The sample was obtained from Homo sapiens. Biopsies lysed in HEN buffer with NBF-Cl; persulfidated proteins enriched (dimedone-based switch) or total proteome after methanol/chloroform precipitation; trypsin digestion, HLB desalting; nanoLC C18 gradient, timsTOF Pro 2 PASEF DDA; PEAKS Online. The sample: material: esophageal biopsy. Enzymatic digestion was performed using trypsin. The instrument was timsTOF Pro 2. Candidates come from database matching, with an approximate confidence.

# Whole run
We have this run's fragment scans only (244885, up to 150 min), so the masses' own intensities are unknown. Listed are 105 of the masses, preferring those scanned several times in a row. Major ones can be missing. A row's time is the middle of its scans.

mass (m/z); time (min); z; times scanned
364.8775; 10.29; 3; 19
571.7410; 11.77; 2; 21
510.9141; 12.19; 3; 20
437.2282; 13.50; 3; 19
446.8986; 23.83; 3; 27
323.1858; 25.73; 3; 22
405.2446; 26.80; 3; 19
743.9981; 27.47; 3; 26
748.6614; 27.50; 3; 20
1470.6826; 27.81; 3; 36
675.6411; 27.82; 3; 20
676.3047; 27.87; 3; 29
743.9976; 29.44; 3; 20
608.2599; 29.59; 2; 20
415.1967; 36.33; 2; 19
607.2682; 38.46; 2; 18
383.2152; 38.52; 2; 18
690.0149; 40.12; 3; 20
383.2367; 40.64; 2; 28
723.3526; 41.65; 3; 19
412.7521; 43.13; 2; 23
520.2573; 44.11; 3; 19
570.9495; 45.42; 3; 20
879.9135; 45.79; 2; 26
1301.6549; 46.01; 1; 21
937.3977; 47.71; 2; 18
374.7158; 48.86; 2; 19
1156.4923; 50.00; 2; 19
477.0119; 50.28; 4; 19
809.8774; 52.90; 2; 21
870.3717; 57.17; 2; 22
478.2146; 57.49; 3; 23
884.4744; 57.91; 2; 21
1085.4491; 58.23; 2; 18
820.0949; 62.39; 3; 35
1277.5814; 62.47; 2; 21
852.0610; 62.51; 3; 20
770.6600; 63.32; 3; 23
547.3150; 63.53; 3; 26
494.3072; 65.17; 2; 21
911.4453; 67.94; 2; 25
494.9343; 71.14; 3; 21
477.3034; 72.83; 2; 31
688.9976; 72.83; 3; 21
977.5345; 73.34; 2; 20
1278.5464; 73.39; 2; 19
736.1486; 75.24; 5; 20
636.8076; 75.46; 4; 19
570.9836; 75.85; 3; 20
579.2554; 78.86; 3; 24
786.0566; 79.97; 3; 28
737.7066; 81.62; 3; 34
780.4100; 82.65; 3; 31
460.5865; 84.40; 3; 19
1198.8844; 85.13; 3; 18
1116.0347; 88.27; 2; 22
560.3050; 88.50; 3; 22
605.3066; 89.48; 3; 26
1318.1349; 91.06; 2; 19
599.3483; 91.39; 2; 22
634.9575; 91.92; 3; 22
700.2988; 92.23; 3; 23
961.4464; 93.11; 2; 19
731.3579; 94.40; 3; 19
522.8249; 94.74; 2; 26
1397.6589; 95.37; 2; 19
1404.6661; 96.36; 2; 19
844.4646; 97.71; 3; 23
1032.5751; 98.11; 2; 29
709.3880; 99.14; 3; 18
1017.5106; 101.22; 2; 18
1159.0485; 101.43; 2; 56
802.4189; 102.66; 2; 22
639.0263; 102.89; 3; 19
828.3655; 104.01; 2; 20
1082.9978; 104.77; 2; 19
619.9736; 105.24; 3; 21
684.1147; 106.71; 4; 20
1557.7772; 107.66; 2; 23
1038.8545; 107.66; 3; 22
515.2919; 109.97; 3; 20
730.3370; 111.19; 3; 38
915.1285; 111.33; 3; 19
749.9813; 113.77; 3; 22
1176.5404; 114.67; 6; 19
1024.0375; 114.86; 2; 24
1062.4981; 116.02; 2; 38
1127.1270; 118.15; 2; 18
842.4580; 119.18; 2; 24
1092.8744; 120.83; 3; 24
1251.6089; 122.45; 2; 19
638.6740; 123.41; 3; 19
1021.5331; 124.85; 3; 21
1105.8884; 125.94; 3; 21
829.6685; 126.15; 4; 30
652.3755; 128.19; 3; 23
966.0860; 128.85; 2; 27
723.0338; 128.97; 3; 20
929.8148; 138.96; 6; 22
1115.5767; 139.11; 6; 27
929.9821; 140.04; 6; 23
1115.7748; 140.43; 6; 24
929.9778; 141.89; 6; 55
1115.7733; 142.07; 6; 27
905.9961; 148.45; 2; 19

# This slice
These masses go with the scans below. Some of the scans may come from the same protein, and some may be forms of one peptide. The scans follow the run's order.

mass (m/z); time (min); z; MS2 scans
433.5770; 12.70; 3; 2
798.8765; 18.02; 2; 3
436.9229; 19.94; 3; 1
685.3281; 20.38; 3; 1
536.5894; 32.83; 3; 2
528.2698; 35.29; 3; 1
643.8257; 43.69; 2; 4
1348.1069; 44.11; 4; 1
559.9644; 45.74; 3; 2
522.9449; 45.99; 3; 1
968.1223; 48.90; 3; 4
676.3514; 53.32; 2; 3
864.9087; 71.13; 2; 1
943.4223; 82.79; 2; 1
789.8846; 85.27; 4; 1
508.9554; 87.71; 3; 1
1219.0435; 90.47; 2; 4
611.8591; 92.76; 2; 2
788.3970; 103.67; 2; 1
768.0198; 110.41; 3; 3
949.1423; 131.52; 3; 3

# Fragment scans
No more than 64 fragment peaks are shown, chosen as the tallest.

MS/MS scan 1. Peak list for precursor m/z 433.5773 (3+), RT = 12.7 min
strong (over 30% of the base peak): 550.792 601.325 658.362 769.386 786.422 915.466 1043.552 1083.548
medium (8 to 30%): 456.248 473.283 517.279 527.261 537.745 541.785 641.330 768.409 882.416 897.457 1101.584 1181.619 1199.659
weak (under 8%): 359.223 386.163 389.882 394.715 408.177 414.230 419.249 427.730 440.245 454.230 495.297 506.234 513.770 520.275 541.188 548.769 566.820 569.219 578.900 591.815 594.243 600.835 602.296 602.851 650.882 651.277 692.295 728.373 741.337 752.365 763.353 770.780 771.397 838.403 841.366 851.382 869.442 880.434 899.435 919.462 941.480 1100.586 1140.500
Suggested sequence: VVGKEQGQNLAR
ID confidence: 99%
Source protein: Ras-related protein Rap-1b (RAP1B, P61224) (or a close relative)
Fragment assignments: {"y4-NH3": 456.25, "y4": 473.28, "b5-H2O": 495.30, "y9-NH3++": 513.77, "y10-H2O++": 541.79, "y10++": 550.79, "y11-NH3++": 591.82, "y6-NH3": 641.33, "y6": 658.36, "y7-NH3": 769.39, "y7": 786.42, "y8-H2O": 897.46, "y8": 915.47, "y9": 1043.55, "y10-NH3": 1083.55, "y10": 1100.59, "y11-H2O": 1181.62, "y11": 1199.66}

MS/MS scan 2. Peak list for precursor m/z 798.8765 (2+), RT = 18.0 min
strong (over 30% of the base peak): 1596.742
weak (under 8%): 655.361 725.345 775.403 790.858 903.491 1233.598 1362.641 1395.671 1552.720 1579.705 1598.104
Suggested sequence: FSEENSKTDQNLGK
ID confidence: 90%
Source protein: Serine protease inhibitor Kazal-type 5 (SPINK5, Q9NQ38)
Fragment assignments: {"y13++": 725.35, "y7": 775.40, "y8": 903.49, "y11": 1233.60, "y12": 1362.64, "parent": 1596.74}

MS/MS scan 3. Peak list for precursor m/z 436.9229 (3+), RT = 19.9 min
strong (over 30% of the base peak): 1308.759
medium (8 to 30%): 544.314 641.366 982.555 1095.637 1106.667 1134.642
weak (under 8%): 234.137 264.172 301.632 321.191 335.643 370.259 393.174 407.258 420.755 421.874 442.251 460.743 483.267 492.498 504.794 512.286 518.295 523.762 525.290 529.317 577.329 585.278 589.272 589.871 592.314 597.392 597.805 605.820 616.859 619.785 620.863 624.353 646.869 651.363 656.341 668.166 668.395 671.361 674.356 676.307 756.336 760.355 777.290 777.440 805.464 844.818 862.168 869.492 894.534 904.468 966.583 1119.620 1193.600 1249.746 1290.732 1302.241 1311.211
Suggested sequence: GRLNARPGVGGVR
ID confidence: 99%
Source protein: Polymerase delta-interacting protein 3 (POLDIP3, Q9BY77)
Fragment assignments: {"y7++": 321.19, "y10-NH3++": 483.27, "b5": 512.29, "b11++": 518.30, "y6": 544.31, "y7-NH3": 624.35, "y7": 641.37, "b6-NH3": 651.36, "b6": 668.40, "y10": 982.56, "y11": 1095.64, "b12": 1134.64, "parent": 1308.76}

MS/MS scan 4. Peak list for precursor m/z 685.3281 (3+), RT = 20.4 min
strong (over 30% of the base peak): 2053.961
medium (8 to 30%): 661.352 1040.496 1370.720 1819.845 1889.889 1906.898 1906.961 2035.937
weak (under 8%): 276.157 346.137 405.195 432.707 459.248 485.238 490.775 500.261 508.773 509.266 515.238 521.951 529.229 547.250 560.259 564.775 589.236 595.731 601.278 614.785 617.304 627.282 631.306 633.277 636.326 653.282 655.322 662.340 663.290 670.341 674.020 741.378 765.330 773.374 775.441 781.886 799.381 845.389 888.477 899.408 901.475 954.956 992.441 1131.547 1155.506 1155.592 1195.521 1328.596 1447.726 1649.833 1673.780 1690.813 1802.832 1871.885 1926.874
Suggested sequence: FSEENSKTDQNLGKAEEK
ID confidence: 99%
Source protein: Serine protease inhibitor Kazal-type 5 (SPINK5, Q9NQ38)
Fragment assignments: {"y2": 276.16, "b3-H2O": 346.14, "y3": 405.20, "y9-NH3++": 500.26, "y9++": 508.77, "b5-H2O": 589.24, "y6": 661.35, "y8": 888.48, "y10": 1131.55, "y13": 1447.73, "y15-NH3": 1673.78, "y15": 1690.81, "y16-NH3": 1802.83, "y16": 1819.85, "y17-NH3": 1889.89, "y17": 1906.90, "parent": 2053.96}

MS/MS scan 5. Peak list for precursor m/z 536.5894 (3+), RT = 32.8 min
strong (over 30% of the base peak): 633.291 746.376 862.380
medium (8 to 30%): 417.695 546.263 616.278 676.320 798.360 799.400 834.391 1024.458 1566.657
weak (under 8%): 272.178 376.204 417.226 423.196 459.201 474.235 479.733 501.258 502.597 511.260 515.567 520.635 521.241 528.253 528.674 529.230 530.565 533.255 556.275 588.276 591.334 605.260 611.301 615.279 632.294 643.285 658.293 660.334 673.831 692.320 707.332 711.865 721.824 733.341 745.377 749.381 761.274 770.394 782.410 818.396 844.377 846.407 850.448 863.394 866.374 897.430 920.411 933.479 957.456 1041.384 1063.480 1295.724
Suggested sequence: AAM[Oxidation]RETWLSENQR
ID confidence: 99%
Source protein: Spectrin beta chain, non-erythrocytic 2 (SPTBN2, O15020) (or a close relative)
Fragment assignments: {"y3": 417.23, "b8-NH3++": 479.73, "b5-CH4SO": 511.26, "y4-H2O": 528.25, "y4-NH3": 529.23, "y4": 546.26, "y5-H2O": 615.28, "y5-NH3": 616.28, "y5": 633.29, "b6-H2O": 658.29, "b6": 676.32, "y11++": 733.34, "y6": 746.38, "a7": 834.39, "b7-H2O": 844.38, "b7": 862.38, "b8-H2O": 957.46}

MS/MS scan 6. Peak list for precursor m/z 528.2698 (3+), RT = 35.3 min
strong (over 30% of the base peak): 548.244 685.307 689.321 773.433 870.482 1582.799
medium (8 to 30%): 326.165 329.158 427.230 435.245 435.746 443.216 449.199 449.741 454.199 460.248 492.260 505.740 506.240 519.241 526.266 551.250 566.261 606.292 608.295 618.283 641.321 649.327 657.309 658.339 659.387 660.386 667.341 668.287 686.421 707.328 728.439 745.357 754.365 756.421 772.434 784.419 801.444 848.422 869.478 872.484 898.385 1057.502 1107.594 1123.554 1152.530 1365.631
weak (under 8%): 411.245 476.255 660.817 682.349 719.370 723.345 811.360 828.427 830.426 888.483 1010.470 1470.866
Suggested sequence: FREDHPDLIQNAK
ID confidence: 99%
Source protein: Nucleolar transcription factor 1 (UBTF, P17480)
Fragment assignments: {"IQNA internal": 427.23, "b7++": 449.20, "y4": 460.25, "b8++": 505.74, "b4": 548.24, "a5": 657.31, "b5-NH3": 668.29, "b5": 685.31, "y6": 686.42, "y7-NH3": 784.42, "y7": 801.44, "b8": 1010.47, "b9": 1123.55, "b11": 1365.63, "parent": 1582.80}

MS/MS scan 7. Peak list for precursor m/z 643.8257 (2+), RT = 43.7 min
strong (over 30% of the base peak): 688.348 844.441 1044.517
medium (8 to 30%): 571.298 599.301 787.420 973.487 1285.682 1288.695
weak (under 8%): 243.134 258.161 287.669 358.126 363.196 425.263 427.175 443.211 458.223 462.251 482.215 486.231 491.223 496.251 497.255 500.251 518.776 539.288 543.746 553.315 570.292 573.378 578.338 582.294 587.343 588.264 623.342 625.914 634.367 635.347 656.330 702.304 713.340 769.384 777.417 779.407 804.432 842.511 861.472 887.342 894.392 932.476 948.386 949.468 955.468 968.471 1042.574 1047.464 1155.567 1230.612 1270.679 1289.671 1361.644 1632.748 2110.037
Suggested sequence: LEAEGVPEVSEK
ID confidence: 99%
Source protein: Glutaredoxin-3 (GLRX3, O76003)
Fragment assignments: {"b2": 243.13, "b4": 443.21, "y4": 462.25, "b5-H2O": 482.22, "b6": 599.30, "y6": 688.35, "y7": 787.42, "y8": 844.44, "y9-H2O": 955.47, "y9": 973.49, "y10": 1044.52, "y11-H2O": 1155.57}

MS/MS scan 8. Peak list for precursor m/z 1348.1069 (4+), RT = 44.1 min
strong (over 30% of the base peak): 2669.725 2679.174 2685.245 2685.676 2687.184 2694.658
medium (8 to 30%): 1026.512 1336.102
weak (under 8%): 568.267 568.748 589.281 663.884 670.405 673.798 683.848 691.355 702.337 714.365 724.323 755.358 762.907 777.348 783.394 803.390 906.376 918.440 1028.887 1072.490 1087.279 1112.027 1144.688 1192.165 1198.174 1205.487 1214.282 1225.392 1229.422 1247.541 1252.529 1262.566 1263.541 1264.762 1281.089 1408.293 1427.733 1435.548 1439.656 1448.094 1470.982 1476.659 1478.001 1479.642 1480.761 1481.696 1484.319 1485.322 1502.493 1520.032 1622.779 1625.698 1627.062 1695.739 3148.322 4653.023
Suggested sequence: unassigned

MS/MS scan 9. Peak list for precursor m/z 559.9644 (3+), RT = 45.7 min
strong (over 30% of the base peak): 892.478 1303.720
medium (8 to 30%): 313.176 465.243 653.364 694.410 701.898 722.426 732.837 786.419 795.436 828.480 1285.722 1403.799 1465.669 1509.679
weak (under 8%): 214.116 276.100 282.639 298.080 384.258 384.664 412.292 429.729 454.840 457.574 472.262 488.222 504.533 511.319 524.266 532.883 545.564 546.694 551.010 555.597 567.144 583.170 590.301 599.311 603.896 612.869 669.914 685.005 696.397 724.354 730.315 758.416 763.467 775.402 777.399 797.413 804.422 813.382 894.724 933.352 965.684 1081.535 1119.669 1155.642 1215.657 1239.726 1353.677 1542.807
Suggested sequence: AGM[Oxidation]VPSKVPTSM[Oxidation]VLTK
ID confidence: 90%
Source protein: Mitochondrial antiviral-signaling protein (MAVS, Q7Z434)
Fragment assignments: {"b3": 276.10, "y13++": 701.90, "a8": 758.42, "b8": 786.42, "y7": 795.44, "y8-CH4SO": 828.48, "y8": 892.48, "y12-CH4SO": 1239.73, "y12-H2O": 1285.72, "y12": 1303.72}

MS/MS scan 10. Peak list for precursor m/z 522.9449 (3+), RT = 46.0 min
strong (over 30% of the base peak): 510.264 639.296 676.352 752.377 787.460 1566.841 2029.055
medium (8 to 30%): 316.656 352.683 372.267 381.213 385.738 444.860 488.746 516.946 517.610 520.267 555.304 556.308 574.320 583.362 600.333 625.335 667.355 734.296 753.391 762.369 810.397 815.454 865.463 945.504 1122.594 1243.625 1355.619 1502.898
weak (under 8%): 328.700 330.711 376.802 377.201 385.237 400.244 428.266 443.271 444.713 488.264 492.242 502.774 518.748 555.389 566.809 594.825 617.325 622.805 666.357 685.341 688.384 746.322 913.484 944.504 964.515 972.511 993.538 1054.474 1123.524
Suggested sequence: SKTKEQILEEFSK
ID confidence: 99%
Source protein: Heterogeneous nuclear ribonucleoprotein Q (SYNCRIP, O60506)
Fragment assignments: {"y3": 381.21, "y8-H2O++": 488.26, "y8-NH3++": 488.75, "y4-H2O": 492.24, "y4": 510.26, "parent-H2O+++": 516.95, "b5-H2O": 556.31, "b5": 574.32, "y10-NH3++": 617.33, "y5": 639.30, "b11++": 667.36, "y11++": 676.35, "b6-NH3": 685.34, "y6": 752.38, "a7": 787.46, "b7": 815.45, "y7": 865.46, "y8": 993.54, "parent": 1566.84}

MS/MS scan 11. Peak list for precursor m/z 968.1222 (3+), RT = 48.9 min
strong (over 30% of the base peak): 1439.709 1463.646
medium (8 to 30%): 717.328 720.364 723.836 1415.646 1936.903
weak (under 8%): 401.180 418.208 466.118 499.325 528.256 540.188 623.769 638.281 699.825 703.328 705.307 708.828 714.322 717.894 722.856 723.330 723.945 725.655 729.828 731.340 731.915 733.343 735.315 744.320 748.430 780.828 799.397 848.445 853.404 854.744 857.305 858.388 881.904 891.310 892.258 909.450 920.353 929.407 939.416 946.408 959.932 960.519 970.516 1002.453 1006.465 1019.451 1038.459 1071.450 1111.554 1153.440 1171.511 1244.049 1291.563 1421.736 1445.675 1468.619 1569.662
Suggested sequence: not identified

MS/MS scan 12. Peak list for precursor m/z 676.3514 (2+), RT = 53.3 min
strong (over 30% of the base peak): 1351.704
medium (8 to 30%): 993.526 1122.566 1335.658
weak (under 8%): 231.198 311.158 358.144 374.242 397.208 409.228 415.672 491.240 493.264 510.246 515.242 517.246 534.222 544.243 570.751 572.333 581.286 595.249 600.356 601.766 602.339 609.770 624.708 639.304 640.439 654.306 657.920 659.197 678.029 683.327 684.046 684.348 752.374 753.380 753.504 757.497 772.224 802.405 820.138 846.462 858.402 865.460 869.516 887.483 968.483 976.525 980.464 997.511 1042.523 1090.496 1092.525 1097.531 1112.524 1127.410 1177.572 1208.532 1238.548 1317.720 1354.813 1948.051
Against scan 10, the neutral mass is about 215.12 Da lighter. The peaks in common include that scan's y5, y6, y7 and y8.
Suggested sequence: TKEQILEEFSK
ID confidence: 90%
Source protein: Heterogeneous nuclear ribonucleoprotein Q (SYNCRIP, O60506)
Fragment assignments: {"y4": 510.25, "y5": 639.30, "y6": 752.37, "y7": 865.46, "y8": 993.53, "y9": 1122.57, "parent": 1351.70}

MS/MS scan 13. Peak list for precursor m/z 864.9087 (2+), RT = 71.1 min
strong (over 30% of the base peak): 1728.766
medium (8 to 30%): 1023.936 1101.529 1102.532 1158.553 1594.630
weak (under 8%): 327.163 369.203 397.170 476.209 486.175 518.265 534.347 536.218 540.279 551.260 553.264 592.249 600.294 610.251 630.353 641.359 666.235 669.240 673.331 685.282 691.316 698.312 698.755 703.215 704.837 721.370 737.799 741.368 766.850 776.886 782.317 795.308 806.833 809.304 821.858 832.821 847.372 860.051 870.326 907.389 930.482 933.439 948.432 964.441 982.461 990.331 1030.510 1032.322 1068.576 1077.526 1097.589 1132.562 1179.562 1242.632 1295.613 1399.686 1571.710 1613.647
Suggested sequence: EEAGALGPAWDESQLR
ID confidence: 90%
Source protein: Hypoxia-inducible factor 1-alpha inhibitor (HIF1AN, Q9NWT6)
Fragment assignments: {"y9++": 551.26, "b6-H2O": 553.26, "y7": 933.44, "b10-H2O": 964.44, "b10": 982.46, "y9": 1101.53, "y9 13C": 1102.53, "y10": 1158.55, "y13": 1399.69}

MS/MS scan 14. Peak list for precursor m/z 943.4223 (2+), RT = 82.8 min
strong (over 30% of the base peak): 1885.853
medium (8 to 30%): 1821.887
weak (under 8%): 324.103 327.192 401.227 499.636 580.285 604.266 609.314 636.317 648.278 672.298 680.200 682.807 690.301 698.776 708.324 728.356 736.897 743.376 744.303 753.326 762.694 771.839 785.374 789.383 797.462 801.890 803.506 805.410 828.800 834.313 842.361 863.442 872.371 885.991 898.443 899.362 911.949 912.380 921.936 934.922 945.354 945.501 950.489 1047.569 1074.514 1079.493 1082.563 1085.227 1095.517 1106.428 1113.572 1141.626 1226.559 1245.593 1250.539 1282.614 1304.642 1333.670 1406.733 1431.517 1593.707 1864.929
Suggested sequence: WPDFNQEAYVGGTM[Oxidation]VR
ID confidence: 60%
Source protein: Polypeptide N-acetylgalactosaminyltransferase 2 (GALNT2, Q10471), if the peptide is right
Fragment assignments: {"y6": 636.32, "y8": 898.44, "b7-H2O": 899.36, "parent-NH3++": 934.92, "y11": 1226.56, "b10": 1250.54, "parent": 1885.85}

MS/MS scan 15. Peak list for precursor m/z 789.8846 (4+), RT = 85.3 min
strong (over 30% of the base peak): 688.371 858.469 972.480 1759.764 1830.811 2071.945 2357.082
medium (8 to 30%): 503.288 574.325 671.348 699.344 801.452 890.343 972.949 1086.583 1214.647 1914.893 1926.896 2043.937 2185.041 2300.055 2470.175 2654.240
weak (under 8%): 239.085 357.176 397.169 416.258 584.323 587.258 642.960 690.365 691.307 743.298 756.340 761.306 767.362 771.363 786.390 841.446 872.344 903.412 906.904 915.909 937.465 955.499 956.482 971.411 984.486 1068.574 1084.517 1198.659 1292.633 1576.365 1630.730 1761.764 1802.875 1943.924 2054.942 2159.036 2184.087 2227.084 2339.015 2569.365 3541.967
Suggested sequence: AATAAEAVASGSGEPREEAGALGPAWDESQLR as its M+2 isotope
ID confidence: 25%
Source protein: Hypoxia-inducible factor 1-alpha inhibitor (HIF1AN, Q9NWT6), if the peptide is right
Fragment assignments: {"y3": 416.26, "y4": 503.29, "y22+++": 771.36, "b20++": 906.90, "y20++": 1084.52, "y24": 2470.18}

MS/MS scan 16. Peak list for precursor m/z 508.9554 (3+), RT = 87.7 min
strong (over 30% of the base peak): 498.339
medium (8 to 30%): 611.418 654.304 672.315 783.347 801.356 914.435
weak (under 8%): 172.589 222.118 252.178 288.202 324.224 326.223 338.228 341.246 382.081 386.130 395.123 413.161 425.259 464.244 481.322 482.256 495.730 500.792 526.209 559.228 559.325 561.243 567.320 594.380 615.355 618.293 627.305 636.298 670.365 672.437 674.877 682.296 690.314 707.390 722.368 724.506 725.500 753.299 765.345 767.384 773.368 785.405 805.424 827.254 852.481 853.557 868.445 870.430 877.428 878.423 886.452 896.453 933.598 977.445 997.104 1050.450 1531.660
Suggested sequence: ELKEN[Deamidated]GELLPILR
ID confidence: 85%
Source protein: Glutaredoxin-3 (GLRX3, O76003)
Fragment assignments: {"y2": 288.20, "LLP internal": 324.22, "b4-H2O": 482.26, "y4": 498.34, "y5": 611.42, "b6-H2O": 654.30, "b6": 672.32, "y6": 724.51, "a7": 773.37, "b7-H2O": 783.35, "b7": 801.36, "y7": 853.56, "a8": 886.45, "b8": 914.44}

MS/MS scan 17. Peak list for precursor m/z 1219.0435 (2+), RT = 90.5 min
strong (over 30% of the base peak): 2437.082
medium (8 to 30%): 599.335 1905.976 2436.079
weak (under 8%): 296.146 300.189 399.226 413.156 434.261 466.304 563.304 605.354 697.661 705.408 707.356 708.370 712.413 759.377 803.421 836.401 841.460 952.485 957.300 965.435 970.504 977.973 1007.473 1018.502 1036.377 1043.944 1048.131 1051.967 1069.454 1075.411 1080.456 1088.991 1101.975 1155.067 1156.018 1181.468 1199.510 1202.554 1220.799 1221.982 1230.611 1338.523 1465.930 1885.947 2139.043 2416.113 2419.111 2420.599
Suggested sequence: SIVEGIIEEEEEDEEGSESISK
ID confidence: 99%
Source protein: Protein phosphatase methylesterase 1 (PPME1, Q9Y570)
Fragment assignments: {"b3": 300.19, "y4": 434.26, "y5": 563.30, "b6": 599.34, "y7": 707.36, "b7": 712.41, "y8": 836.40, "b8": 841.46, "b9-H2O": 952.49, "y9": 965.44, "b9": 970.50, "y19++": 1069.45, "y10": 1080.46, "y12": 1338.52, "parent": 2437.08}

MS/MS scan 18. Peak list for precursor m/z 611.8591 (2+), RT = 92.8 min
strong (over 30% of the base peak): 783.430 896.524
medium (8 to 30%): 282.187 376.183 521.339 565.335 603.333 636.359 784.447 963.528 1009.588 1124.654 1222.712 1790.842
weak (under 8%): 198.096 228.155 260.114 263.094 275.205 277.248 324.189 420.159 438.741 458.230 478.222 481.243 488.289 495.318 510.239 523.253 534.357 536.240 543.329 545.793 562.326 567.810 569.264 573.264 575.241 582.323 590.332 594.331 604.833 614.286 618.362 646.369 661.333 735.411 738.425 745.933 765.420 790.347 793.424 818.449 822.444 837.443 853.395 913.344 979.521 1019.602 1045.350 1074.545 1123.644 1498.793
Suggested sequence: VNILFDFVKK
ID confidence: 99%
Source protein: Eukaryotic translation initiation factor 5 (EIF5, P55010)
Fragment assignments: {"y2": 275.21, "LFD internal": 376.18, "y4": 521.34, "LFDF internal": 523.25, "y9++": 562.33, "parent-NH3++": 603.33, "y5-H2O": 618.36, "y5": 636.36, "y6-H2O": 765.42, "y6": 783.43, "y7": 896.52, "y8": 1009.59, "y9": 1123.64, "parent": 1222.71}

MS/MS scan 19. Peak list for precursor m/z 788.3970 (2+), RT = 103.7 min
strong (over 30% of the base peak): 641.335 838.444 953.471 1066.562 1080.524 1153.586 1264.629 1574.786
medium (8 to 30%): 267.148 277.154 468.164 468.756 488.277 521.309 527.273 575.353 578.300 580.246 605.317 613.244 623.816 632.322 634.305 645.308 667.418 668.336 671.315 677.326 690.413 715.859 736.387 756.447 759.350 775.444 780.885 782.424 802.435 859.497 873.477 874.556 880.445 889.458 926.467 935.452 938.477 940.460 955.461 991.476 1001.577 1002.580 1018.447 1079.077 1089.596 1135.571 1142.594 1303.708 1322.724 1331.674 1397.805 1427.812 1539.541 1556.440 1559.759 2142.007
Suggested sequence: FFQSLDGIM[Oxidation]FINK
ID confidence: 99%
Source protein: Serine protease inhibitor Kazal-type 5 (SPINK5, Q9NQ38)
Fragment assignments: {"a2": 267.15, "y4": 521.31, "b5-H2O": 605.32, "y11-H2O++": 632.32, "y11++": 641.34, "y5": 668.34, "y7": 838.44, "y8-H2O": 935.45, "y8": 953.47, "y9": 1066.56, "y10-H2O": 1135.57, "y10": 1153.59, "y11-NH3": 1264.63}

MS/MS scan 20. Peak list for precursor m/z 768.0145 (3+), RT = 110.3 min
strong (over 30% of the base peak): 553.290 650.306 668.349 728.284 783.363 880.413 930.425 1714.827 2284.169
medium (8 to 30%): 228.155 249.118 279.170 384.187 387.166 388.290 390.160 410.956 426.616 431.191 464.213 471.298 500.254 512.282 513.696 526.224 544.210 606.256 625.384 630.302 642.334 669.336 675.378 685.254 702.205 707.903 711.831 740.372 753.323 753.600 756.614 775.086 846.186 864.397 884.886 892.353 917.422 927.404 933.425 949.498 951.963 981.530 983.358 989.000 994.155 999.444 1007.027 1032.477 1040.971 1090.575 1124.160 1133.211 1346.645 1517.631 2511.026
Suggested sequence: EQFLQYAYDITFDPDTAHK
ID confidence: 90%
Source protein: Tripartite motif-containing protein 16 (TRIM16, O95361)
Fragment assignments: {"b3-H2O": 387.17, "b4-H2O": 500.25, "y11++": 630.30, "y6": 668.35, "y12++": 711.83, "y7": 783.36, "b7": 880.41, "y8": 930.43}

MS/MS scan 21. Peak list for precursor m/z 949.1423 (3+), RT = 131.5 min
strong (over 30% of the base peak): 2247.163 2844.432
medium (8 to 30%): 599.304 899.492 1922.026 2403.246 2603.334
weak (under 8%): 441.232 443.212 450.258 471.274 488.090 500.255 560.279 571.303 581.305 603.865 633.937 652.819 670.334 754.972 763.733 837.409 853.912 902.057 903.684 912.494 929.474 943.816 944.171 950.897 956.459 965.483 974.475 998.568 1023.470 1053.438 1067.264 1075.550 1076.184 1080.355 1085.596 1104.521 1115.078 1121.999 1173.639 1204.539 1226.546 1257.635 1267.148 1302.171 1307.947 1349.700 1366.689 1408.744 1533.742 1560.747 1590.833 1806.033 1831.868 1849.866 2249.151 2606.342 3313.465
Relative to scan 7, the neutral mass is about 1558.77 Da heavier. Shared peaks include scan 7's b4 and b6. Moved by the same mass: scan 7's y6 to 2247.16 (y19 here), y8 to 2403.25 (y21 here), y10 to 2603.33 (y23 here).
Suggested sequence: LEAEGVPEVSEKYEISSVPTFLFFK
ID confidence: 90%
Source protein: Glutaredoxin-3 (GLRX3, O76003)
Fragment assignments: {"b4": 443.21, "y7++": 450.26, "b6": 599.30, "b15++": 837.41, "y7": 899.49, "b18-NH3++": 965.48, "y8": 998.57, "y18++": 1075.55, "y9": 1085.60, "y19-H2O++": 1115.08, "y20++": 1173.64, "y22-H2O++": 1257.64, "y23++": 1302.17, "y24++": 1366.69, "b14": 1560.75, "y16": 1922.03, "y19": 2247.16, "y21": 2403.25, "y23": 2603.33}

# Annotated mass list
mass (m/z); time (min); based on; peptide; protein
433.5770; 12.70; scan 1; VVGKEQGQNLAR; RAP1B (or a close relative)
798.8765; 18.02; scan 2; FSEENSKTDQNLGK; SPINK5
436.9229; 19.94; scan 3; GRLNARPGVGGVR; POLDIP3
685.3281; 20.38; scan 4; FSEENSKTDQNLGKAEEK; SPINK5
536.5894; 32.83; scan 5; AAM[Oxidation]RETWLSENQR; SPTBN2 (or a close relative)
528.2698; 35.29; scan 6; FREDHPDLIQNAK; UBTF
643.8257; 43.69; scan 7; LEAEGVPEVSEK; GLRX3
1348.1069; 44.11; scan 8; not assigned; -
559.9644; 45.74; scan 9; AGM[Oxidation]VPSKVPTSM[Oxidation]VLTK; MAVS
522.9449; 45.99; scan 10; SKTKEQILEEFSK; SYNCRIP
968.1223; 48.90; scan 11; not assigned; -
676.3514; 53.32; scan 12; TKEQILEEFSK; SYNCRIP
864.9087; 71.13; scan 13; EEAGALGPAWDESQLR; HIF1AN
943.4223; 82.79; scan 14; WPDFNQEAYVGGTM[Oxidation]VR (uncertain); GALNT2, if the peptide is right
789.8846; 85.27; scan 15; AATAAEAVASGSGEPREEAGALGPAWDESQLR as its M+2 isotope (only a guess); HIF1AN, if the peptide is right
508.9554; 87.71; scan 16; ELKEN[Deamidated]GELLPILR; GLRX3
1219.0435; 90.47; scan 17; SIVEGIIEEEEEDEEGSESISK; PPME1
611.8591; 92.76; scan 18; VNILFDFVKK; EIF5
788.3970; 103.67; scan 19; FFQSLDGIM[Oxidation]FINK; SPINK5
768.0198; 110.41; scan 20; EQFLQYAYDITFDPDTAHK; TRIM16
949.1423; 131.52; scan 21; LEAEGVPEVSEKYEISSVPTFLFFK; GLRX3

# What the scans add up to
- Scans 2, 4 and 19: 3 peptides of Serine protease inhibitor Kazal-type 5 (SPINK5, Q9NQ38). These scans cover residues 50-62 and 269-286 of its 1064 residues.
- Scans 7, 16 and 21: 3 peptides of Glutaredoxin-3 (GLRX3, O76003). These scans cover residues 68-92 and 320-332 of its 335 residues.
- Scans 10 and 12: 2 peptides of Heterogeneous nuclear ribonucleoprotein Q (SYNCRIP, O60506). These scans cover residues 253-265 of its 623 residues.